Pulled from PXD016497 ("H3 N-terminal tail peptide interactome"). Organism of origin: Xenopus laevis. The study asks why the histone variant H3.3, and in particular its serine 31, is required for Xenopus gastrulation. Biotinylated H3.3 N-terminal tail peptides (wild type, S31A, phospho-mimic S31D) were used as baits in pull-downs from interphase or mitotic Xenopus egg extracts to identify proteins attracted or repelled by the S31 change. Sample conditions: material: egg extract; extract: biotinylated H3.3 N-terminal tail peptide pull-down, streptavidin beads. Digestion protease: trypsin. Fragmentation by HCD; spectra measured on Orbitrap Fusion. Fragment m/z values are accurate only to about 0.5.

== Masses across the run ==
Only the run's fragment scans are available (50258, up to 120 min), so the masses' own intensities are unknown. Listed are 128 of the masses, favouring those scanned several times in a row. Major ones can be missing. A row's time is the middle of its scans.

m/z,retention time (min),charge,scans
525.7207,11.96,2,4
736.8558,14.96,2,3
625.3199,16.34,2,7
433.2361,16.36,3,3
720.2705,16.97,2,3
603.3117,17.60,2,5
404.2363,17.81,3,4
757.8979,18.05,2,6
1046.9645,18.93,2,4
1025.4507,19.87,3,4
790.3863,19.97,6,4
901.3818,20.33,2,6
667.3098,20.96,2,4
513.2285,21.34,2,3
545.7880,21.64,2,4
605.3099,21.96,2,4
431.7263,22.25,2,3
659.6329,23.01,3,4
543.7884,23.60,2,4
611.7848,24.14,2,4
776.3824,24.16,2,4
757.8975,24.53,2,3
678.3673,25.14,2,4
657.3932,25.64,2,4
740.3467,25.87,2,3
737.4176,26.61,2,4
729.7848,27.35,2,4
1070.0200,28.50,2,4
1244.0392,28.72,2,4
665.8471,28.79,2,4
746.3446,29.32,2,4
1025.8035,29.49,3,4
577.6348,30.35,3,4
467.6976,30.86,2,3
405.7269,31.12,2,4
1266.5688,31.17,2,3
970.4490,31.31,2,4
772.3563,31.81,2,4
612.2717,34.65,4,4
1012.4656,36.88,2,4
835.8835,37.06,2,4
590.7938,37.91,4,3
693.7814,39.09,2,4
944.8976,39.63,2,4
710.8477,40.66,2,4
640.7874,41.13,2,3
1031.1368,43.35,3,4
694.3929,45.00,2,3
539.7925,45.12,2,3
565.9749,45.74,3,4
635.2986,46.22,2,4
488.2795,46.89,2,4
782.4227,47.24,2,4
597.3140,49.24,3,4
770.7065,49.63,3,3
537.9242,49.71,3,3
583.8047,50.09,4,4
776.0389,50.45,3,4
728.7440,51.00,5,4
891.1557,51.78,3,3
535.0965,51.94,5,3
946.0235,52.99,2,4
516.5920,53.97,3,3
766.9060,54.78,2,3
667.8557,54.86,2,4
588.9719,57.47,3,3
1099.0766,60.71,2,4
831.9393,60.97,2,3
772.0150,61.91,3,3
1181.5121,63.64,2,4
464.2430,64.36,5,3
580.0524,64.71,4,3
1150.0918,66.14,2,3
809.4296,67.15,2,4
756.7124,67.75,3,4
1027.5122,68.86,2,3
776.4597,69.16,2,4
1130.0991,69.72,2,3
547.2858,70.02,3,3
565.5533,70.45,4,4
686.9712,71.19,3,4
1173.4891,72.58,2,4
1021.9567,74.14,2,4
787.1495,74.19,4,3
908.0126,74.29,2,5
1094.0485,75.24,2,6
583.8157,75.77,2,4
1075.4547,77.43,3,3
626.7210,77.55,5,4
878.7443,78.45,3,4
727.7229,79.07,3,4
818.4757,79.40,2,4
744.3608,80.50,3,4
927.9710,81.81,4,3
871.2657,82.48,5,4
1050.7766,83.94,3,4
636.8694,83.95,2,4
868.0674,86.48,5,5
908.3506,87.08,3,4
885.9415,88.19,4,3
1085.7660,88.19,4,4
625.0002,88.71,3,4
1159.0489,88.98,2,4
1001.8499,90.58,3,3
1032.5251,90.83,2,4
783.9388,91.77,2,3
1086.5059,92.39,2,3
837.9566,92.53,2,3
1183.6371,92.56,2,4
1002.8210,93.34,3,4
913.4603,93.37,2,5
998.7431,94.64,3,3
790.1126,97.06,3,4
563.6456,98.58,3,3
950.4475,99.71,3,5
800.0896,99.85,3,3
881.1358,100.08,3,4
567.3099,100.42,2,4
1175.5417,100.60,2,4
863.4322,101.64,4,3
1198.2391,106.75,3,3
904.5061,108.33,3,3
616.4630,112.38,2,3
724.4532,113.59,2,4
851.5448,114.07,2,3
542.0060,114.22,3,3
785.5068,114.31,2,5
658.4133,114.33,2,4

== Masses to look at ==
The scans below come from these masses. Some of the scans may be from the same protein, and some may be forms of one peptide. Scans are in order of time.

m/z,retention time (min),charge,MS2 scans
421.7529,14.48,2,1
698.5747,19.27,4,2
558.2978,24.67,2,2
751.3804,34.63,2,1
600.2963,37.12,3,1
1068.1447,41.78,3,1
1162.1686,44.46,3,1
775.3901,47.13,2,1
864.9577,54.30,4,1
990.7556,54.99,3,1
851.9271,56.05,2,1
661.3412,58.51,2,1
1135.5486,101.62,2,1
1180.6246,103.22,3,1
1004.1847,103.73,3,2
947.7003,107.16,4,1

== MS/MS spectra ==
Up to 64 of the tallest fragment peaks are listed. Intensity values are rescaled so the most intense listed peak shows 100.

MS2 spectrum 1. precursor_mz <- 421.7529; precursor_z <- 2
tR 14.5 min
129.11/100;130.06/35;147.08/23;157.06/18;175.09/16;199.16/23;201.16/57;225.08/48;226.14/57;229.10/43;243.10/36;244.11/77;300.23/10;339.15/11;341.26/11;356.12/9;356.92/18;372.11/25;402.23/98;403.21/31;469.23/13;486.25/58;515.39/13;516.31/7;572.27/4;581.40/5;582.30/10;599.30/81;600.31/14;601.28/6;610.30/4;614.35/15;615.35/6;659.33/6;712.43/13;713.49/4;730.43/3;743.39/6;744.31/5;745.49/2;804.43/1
Matches: {"KLEDIPK": "fair, 65%"}
Fragment ions: 129.11 = y1-H2O; 147.08 = y1; 225.08 = b2-NH3; 226.14 = y2-H2O; 244.11 = y2; 300.23 = b5++; 339.15 = y3-H2O; 469.23 = b4-NH3; 486.25 = b4; 581.40 = b5-H2O; 582.30 = b5-NH3; 599.30 = b5; 600.31 = b5 13C

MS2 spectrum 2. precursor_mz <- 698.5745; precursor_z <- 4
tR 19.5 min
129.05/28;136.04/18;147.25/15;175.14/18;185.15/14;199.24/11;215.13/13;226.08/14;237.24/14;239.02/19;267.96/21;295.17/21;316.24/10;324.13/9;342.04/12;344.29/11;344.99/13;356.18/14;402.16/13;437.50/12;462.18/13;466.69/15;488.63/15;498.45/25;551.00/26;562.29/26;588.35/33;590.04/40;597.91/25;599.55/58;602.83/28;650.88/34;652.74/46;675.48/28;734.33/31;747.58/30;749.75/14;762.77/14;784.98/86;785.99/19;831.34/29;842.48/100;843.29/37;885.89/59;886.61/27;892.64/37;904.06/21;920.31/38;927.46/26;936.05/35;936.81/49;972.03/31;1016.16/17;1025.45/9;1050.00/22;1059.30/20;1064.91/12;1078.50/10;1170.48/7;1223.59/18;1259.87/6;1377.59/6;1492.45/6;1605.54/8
Matches: {"YREILSSATSDTYENQ[Deamidated]EREQSQR": "tentative, 60%", "YREILSSATSDTYEN[Deamidated]QEREQSQR": "speculative, 35%"}
The fragments leave the site open.
Fragment ions under the best match: 136.04 = imm. Y; 175.14 = y1; 324.13 = y5++; 402.16 = y6++; 466.69 = y7++; 562.29 = b4; 588.35 = y9++; 652.74 = y10++; 675.48 = b5; 734.33 = y11++; 784.98 = y12++; 831.34 = b7-H2O; 842.48 = y13++; 885.89 = y14++; 920.31 = b8; 927.46 = y15-H2O++; 936.81 = y15++; 972.03 = y16++; 1050.00 = y18-H2O++; 1059.30 = y18++; 1223.59 = b11

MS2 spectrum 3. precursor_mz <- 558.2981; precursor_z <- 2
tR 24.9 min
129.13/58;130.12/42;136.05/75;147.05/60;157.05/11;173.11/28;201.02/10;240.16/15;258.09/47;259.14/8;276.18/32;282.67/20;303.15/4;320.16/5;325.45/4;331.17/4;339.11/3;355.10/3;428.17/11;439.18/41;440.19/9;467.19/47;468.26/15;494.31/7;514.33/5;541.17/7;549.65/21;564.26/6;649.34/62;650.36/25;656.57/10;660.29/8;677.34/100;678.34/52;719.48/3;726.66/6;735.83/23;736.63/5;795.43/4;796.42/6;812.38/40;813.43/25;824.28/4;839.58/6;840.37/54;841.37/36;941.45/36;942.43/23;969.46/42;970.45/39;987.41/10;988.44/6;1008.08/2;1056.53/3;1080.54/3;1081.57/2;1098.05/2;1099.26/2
Matches: {"RYFPIYEK": "firm, 99%"}
Fragment ions: 129.13 = a1; 136.05 = imm. Y; 147.05 = y1; 258.09 = y2-H2O; 276.18 = y2; 282.67 = b4++; 303.15 = b2-NH3; 320.16 = b2; 339.11 = b5++; 439.18 = y3 or a3; 467.19 = b3; 468.26 = b3 13C; 564.26 = b4; 649.34 = y5; 650.36 = y5 13C; 660.29 = b5-NH3; 677.34 = b5; 678.34 = b5 13C; 796.42 = y6; 840.37 = b6; 841.37 = b6 13C; 969.46 = b7

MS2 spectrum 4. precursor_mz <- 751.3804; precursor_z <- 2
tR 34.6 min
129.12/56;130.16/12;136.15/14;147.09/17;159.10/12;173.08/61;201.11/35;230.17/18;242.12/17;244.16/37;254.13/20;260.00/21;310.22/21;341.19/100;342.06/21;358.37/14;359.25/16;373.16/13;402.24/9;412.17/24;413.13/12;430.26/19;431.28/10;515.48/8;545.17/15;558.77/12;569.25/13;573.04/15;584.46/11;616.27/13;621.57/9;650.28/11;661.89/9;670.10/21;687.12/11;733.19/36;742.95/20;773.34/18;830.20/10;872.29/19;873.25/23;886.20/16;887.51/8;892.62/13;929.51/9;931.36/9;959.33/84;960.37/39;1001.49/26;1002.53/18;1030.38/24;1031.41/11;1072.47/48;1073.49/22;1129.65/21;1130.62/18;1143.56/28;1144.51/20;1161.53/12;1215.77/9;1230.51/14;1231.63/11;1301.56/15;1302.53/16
Matches: {"GSDIKDITVCEPPK": "fair, 65%", "GSDIKDLTVCEPPK": "speculative, 30%"}
The sequence fits with Ile and with Leu.
Fragment ions under the best match: 129.12 = y1-H2O; 147.09 = y1; 242.12 = b3-H2O; 244.16 = y2; 260.00 = b3; 341.19 = y3; 373.16 = b4; 616.27 = b6; 773.34 = y7; 929.51 = b9; 1001.49 = y9; 1002.53 = y9 13C; 1129.65 = y10; 1130.62 = y10 13C; 1143.56 = b11-H2O; 1161.53 = b11

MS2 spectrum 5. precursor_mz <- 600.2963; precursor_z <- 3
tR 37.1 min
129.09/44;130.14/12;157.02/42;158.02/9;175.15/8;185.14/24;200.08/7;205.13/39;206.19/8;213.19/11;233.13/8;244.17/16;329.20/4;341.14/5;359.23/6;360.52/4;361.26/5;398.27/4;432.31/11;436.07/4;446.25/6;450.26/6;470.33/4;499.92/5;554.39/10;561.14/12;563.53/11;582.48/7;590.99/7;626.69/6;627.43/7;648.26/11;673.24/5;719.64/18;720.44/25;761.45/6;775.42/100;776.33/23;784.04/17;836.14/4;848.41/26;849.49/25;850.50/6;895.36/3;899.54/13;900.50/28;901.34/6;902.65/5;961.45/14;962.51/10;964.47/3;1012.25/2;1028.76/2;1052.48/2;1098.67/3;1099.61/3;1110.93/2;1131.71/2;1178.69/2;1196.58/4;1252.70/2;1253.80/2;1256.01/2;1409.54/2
Matches: {"TMQGEGPHLSLSEAVSR": "firm, 99%"}
Fragment ions: 157.02 = y1-H2O; 175.15 = y1; 205.13 = a2; 233.13 = b2; 244.17 = y2-H2O; 361.26 = y3; 432.31 = y4; 561.14 = y5; 626.69 = y12++; 648.26 = y6; 673.24 = a7; 719.64 = b14++ or y14++; 761.45 = y7; 784.04 = y15++; 848.41 = y8; 961.45 = y9; 962.51 = y9 13C; 1098.67 = y10; 1252.70 = y12; 1253.80 = y12 13C

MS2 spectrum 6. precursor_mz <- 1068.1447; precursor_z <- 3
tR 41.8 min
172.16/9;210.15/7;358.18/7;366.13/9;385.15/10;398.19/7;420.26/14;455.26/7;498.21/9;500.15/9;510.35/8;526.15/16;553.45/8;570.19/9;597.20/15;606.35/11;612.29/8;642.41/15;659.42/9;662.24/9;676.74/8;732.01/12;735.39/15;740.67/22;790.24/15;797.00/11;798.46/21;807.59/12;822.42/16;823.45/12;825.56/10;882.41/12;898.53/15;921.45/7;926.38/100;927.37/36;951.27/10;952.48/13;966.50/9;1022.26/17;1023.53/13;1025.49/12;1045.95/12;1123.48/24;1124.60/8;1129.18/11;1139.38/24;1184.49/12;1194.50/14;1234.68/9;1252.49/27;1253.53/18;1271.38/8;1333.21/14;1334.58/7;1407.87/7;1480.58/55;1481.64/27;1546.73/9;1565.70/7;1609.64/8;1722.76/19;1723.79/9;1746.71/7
Matches: not identified

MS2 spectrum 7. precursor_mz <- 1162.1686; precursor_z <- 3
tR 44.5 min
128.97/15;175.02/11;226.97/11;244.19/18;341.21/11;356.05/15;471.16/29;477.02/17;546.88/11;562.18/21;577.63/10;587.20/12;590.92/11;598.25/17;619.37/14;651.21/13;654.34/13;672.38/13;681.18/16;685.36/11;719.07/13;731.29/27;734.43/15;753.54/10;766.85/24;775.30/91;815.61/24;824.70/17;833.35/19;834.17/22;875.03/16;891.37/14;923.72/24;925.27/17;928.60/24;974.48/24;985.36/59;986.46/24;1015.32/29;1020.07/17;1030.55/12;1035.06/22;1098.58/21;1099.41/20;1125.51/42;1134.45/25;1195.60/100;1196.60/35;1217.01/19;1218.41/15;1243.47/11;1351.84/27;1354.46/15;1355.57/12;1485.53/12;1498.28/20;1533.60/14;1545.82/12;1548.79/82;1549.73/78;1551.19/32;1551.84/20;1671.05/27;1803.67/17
Matches: {"AGEEKTDSGVETQNSDGNPEEDPLGPNTYYDR": "firm, 99%"}
Fragment ions: 128.97 = b2; 175.02 = y1; 731.29 = b7; 833.35 = y14++; 974.48 = b10; 985.36 = y8; 986.46 = y8 13C; 1020.07 = y18++; 1098.58 = y9; 1195.60 = y10; 1196.60 = y10 13C; 1485.53 = y27++; 1533.60 = b15

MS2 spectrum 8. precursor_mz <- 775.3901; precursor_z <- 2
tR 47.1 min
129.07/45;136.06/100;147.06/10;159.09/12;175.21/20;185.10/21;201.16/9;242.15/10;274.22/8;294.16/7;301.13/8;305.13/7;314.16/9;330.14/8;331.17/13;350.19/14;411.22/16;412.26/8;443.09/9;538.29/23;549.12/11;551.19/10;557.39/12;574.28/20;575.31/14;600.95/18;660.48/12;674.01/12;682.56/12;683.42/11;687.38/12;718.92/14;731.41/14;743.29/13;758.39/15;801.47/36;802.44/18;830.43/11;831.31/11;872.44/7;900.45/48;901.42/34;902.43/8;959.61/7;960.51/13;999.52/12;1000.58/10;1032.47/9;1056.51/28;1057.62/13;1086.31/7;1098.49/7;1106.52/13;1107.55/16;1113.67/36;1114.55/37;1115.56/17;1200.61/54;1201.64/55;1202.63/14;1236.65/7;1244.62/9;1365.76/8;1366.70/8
Matches: {"DAYSGGVVNLYHVR": "firm, 99%"}
Fragment ions: 136.06 = imm. Y; 159.09 = a2; 175.21 = y1; 274.22 = y2; 350.19 = b3; 411.22 = y3; 551.19 = b6; 574.28 = y4; 600.95 = y11++; 682.56 = y12++; 687.38 = y5; 731.41 = b8-H2O; 801.47 = y6; 802.44 = y6 13C; 900.45 = y7; 901.42 = y7 13C; 959.61 = b10-NH3; 999.52 = y8; 1000.58 = y8 13C; 1056.51 = y9; 1057.62 = y9 13C; 1113.67 = y10; 1200.61 = y11

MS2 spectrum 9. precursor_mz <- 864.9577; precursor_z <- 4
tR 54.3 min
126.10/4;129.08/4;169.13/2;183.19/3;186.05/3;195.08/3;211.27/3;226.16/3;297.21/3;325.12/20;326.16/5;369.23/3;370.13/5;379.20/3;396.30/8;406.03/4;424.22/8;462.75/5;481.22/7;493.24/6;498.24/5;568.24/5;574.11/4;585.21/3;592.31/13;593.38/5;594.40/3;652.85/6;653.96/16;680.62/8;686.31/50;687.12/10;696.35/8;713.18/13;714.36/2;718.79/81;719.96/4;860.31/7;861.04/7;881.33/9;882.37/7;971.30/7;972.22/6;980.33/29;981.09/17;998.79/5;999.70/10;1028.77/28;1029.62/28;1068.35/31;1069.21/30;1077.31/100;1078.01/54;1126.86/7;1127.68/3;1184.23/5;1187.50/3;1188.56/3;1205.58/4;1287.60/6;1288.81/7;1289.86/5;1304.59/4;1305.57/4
Matches: {"QSGPQSQPAPLNVPPPAAPVLGTVNDENRRPPR": "good, 90%"}
Fragment ions: 369.23 = y3; 370.13 = b4; 462.75 = y7++; 481.22 = b5-NH3; 498.24 = b5; 585.21 = b6; 653.96 = y18+++; 686.31 = y19+++; 696.35 = b7-NH3; 713.18 = b7; 714.36 = b7 13C; 718.79 = y20+++; 881.33 = b9; 980.33 = y18++; 1028.77 = y19++; 1068.35 = y20-H2O++; 1077.31 = y20++; 1126.86 = y21++; 1187.50 = b12-H2O; 1205.58 = b12; 1287.60 = b13-NH3; 1288.81 = y24++; 1304.59 = b13; 1305.57 = b13 13C

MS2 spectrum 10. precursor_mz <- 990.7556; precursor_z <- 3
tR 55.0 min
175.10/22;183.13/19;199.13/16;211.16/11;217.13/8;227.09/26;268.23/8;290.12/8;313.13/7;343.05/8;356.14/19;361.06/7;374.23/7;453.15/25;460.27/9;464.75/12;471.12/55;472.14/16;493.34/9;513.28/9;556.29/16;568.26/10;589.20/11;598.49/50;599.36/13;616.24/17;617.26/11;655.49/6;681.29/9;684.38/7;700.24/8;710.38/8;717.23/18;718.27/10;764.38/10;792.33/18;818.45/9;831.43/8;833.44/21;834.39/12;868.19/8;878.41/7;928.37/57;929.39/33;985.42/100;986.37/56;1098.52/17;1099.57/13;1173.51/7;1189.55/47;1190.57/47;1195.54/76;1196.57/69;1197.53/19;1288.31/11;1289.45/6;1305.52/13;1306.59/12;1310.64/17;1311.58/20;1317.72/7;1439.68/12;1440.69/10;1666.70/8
Against scan 7, the neutral mass is about 514.24 Da lighter. Recurring here: scan 7's y1, y8, y9, y10 and y14++. Moved by the same mass: that scan's b7 to 217.13 (b2 here), b10 to 460.27 (b5 here).
Matches: {"TDSGVETQNSDGNPEEDPLGPNTYYDR": "firm, 99%"}
Fragment ions: 175.10 = y1; 199.13 = b2-H2O; 217.13 = b2; 227.09 = y3++; 290.12 = y2; 343.05 = b4-H2O; 361.06 = b4; 453.15 = y3; 460.27 = b5; 464.75 = y7++; 493.34 = y8++; 589.20 = b6; 598.49 = y10++; 616.24 = y4; 700.24 = y5-NH3; 717.23 = y5; 718.27 = y5 13C; 818.45 = b8; 831.43 = y6; 833.44 = y14++; 928.37 = y7; 929.39 = y7 13C; 985.42 = y8; 986.37 = y8 13C; 1098.52 = y9; 1099.57 = y9 13C; 1173.51 = b12-H2O; 1195.54 = y10; 1196.57 = y10 13C; 1305.52 = b13 or y23++; 1310.64 = y11; 1439.68 = y12; 1440.69 = y12 13C

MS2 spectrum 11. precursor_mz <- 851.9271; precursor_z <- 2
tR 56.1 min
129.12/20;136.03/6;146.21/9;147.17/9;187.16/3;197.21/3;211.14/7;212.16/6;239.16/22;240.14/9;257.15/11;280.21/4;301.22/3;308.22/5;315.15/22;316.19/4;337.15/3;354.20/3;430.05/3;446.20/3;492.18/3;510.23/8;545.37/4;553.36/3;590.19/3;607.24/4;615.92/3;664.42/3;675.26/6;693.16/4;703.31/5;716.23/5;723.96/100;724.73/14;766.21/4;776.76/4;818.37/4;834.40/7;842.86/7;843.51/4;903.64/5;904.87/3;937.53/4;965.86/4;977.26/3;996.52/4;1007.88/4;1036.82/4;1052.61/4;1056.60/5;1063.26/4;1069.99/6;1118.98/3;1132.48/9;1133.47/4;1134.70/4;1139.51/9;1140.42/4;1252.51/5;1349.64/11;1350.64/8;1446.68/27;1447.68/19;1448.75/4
Matches: {"QQPPLSDAYLSGMPAK": "firm, 99%"}
Fragment ions: 129.12 = y1-H2O; 136.03 = imm. Y; 147.17 = y1; 239.16 = b2-H2O; 257.15 = b2; 315.15 = y3; 337.15 = b3-NH3; 354.20 = b3; 446.20 = y4; 590.19 = y6; 703.31 = y7; 723.96 = y14++; 766.21 = b7; 842.86 = parent-H2O++; 937.53 = y9; 1052.61 = y10; 1139.51 = y11; 1140.42 = y11 13C; 1252.51 = y12; 1349.64 = y13; 1350.64 = y13 13C; 1446.68 = y14; 1447.68 = y14 13C

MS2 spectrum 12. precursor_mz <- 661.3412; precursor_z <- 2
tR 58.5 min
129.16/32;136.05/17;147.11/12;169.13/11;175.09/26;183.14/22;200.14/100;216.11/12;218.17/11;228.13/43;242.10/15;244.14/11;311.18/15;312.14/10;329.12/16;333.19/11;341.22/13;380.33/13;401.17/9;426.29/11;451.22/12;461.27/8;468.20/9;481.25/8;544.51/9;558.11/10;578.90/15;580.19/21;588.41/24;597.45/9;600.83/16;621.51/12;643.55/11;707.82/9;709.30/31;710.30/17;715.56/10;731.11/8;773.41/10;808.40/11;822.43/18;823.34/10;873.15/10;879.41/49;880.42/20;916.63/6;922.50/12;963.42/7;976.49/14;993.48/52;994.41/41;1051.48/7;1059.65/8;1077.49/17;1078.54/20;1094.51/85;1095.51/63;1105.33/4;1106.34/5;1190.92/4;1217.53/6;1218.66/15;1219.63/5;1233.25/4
Matches: {"NLTNGLEEYIR": "firm, 99%"}
Fragment ions: 136.05 = imm. Y; 175.09 = y1; 200.14 = a2; 228.13 = b2; 311.18 = b3-H2O; 329.12 = b3; 426.29 = b4-NH3; 451.22 = y3; 580.19 = y4; 709.30 = y5; 710.30 = y5 13C; 822.43 = y6; 823.34 = y6 13C; 879.41 = y7; 880.42 = y7 13C; 976.49 = y8-NH3; 993.48 = y8; 994.41 = y8 13C; 1077.49 = y9-NH3; 1094.51 = y9; 1095.51 = y9 13C

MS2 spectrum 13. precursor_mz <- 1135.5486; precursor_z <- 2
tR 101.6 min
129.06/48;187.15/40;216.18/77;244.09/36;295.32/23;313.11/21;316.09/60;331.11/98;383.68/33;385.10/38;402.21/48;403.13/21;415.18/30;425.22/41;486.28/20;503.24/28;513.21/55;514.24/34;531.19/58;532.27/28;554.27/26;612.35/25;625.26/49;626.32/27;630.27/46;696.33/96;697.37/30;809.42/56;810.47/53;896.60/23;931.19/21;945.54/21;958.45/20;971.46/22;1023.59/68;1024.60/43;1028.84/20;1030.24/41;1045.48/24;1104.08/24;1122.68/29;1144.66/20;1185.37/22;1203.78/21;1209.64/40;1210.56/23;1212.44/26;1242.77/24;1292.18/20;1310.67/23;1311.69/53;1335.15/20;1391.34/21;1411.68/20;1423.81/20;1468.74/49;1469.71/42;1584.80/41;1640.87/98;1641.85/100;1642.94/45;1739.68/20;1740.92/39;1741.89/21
Matches: {"SQDAEVGDGTTSVTLLAAEFMK": "firm, 99%"}
Fragment ions: 129.06 = y1-H2O; 216.18 = b2; 313.11 = b3-H2O; 331.11 = b3; 385.10 = b4-NH3; 402.21 = b4; 425.22 = y3; 503.24 = a5; 513.21 = b5-H2O; 531.19 = b5; 554.27 = y4; 612.35 = b6-H2O; 625.26 = y5; 630.27 = b6; 696.33 = y6; 697.37 = y6 13C; 809.42 = y7; 1023.59 = y9; 1024.60 = y9 13C; 1122.68 = y10; 1209.64 = y11; 1210.56 = y11 13C; 1310.67 = y12; 1411.68 = y13; 1468.74 = y14; 1469.71 = y14 13C; 1640.87 = y16; 1641.85 = y16 13C

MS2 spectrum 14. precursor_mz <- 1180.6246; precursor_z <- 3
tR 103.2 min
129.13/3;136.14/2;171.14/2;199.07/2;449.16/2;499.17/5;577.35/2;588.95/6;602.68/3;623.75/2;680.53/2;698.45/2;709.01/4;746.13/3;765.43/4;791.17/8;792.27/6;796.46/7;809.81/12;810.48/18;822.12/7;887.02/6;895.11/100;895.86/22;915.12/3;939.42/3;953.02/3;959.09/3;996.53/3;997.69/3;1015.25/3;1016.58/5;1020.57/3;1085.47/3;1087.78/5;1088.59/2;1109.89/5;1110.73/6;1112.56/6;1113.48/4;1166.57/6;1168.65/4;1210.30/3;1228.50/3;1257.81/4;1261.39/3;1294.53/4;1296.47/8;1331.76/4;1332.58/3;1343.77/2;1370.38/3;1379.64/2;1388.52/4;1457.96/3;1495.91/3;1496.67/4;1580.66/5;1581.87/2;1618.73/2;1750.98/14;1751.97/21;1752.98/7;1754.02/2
Matches: {"GMPTYSQLAATSLLSQQYAASLGLAGYPSIPVRK": "good, 90%"}
Fragment ions: 129.13 = y1-H2O; 136.14 = imm. Y; 171.14 = b2-H2O; 499.17 = y4; 765.43 = b7; 796.46 = y7; 1016.58 = y9; 1020.57 = b10; 1087.78 = y10; 1088.59 = y10 13C; 1166.57 = y22++; 1210.30 = y23++; 1257.81 = y12; 1296.47 = y25++; 1331.76 = y26++; 1388.52 = y27++; 1457.96 = y14; 1495.91 = y29++

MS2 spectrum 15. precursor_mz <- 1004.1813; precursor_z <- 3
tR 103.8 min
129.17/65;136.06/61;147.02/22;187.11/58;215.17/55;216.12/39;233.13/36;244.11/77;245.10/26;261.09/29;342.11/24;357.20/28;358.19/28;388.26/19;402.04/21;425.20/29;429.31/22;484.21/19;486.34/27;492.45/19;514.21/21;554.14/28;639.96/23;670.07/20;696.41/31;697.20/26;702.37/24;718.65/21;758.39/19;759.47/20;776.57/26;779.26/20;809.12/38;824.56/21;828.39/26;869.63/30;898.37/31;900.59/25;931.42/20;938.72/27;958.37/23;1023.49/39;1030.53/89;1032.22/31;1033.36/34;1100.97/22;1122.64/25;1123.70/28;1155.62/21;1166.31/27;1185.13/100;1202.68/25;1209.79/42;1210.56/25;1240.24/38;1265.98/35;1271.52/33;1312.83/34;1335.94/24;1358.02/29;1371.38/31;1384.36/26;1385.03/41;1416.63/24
Compared with scan 13, this peptide measures about 740.44 Da heavier. Shared peaks include that scan's y3, y4, y6, y7, y9, y10 and y11. Moved by the same mass: scan 13's b5 to 1271.52 (b12 here).
Matches: {"TLVDIAKSQDAEVGDGTTSVTLLAAEFMK": "good, 90%"}
Fragment ions: 129.17 = y1-H2O; 147.02 = y1; 187.11 = a2; 215.17 = b2; 261.09 = y2-NH3; 425.20 = y3; 429.31 = b4; 514.21 = a5; 554.14 = y4; 696.41 = y6; 809.12 = y7; 828.39 = b8; 1023.49 = y9; 1122.64 = y10; 1209.79 = y11; 1271.52 = b12

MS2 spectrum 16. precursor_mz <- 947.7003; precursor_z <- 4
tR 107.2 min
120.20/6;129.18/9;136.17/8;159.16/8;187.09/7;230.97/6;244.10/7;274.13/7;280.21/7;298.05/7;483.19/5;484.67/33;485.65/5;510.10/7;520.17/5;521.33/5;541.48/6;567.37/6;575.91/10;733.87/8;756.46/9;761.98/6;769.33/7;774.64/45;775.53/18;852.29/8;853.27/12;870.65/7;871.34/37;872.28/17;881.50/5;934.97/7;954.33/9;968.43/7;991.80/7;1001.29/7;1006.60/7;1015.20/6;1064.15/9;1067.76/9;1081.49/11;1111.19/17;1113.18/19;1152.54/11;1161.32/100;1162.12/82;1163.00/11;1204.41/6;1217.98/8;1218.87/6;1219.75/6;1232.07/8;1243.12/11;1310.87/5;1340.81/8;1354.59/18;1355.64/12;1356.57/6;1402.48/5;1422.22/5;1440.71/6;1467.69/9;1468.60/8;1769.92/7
Matches: {"HGSVEMDDPLSADLPPEEVLSETEIDEGFKNLFK": "good, 90%"}
Fragment ions: 120.20 = imm. F; 129.18 = y1-H2O; 484.67 = b9++; 541.48 = b10++; 575.91 = b11-H2O++; 756.46 = b7; 774.64 = y20+++; 853.27 = b8-H2O; 871.34 = b8; 872.28 = b8 13C; 968.43 = b9; 1064.15 = y18++; 1081.49 = b10; 1152.54 = y20-NH3++ or y20-H2O++; 1161.32 = y20++; 1217.98 = y21++ or y33+++; 1310.87 = y23++; 1354.59 = b13; 1355.64 = b13 13C; 1440.71 = y12; 1467.69 = b14; 1468.60 = b14 13C; 1769.92 = y15

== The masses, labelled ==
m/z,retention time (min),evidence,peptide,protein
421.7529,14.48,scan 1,KLEDIPK (uncertain),-
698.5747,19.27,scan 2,YREILSSATSDTYENQ[Deamidated]EREQSQR (site uncertain),Bag6-b
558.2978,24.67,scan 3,RYFPIYEK,gsta1.L
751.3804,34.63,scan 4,GSDIKDITVCEPPK (I or L uncertain),lsm14b-b (or a close relative)
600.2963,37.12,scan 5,TMQGEGPHLSLSEAVSR,Bag6-b (or a close relative)
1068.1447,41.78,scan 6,unknown,-
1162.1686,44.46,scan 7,AGEEKTDSGVETQNSDGNPEEDPLGPNTYYDR,lsm14b-b
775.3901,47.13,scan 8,DAYSGGVVNLYHVR,psmb5.L
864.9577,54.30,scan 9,QSGPQSQPAPLNVPPPAAPVLGTVNDENRRPPR,lsm14b-b
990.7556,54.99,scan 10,TDSGVETQNSDGNPEEDPLGPNTYYDR,lsm14b-b (or a close relative)
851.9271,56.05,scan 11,QQPPLSDAYLSGMPAK,Bag6-b (or a close relative)
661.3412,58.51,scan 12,NLTNGLEEYIR,Bag6-b (or a close relative)
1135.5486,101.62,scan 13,SQDAEVGDGTTSVTLLAAEFMK,T-complex protein 1 subunit eta (Q7ZYP8)
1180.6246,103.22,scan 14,GMPTYSQLAATSLLSQQYAASLGLAGYPSIPVRK,a variant or close relative of lsm14b-b
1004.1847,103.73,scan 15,TLVDIAKSQDAEVGDGTTSVTLLAAEFMK,T-complex protein 1 subunit eta (Q7ZYP8)
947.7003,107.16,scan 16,HGSVEMDDPLSADLPPEEVLSETEIDEGFKNLFK,Calpain-1 catalytic subunit (Q6AX93)

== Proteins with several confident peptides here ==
- Scans 2, 5, 11 and 12: 4 peptides of Large proline-rich protein bag6-B (Bag6-b, Q6PA26). These scans cover residues 242-264, 792-802, 1018-1033 and 1037-1053 of its 1116 residues. 3 of the peptides could also come from a close relative.
- Scans 4, 7, 9, 10 and 14: 5 peptides of Protein LSM14 homolog B-B (lsm14b-b, Q498K9) or of its close relatives.
- Scans 13 and 15: 2 peptides of T-complex protein 1 subunit eta (LOC495278, Q7ZYP8). These scans cover residues 96-124 of its 561 residues.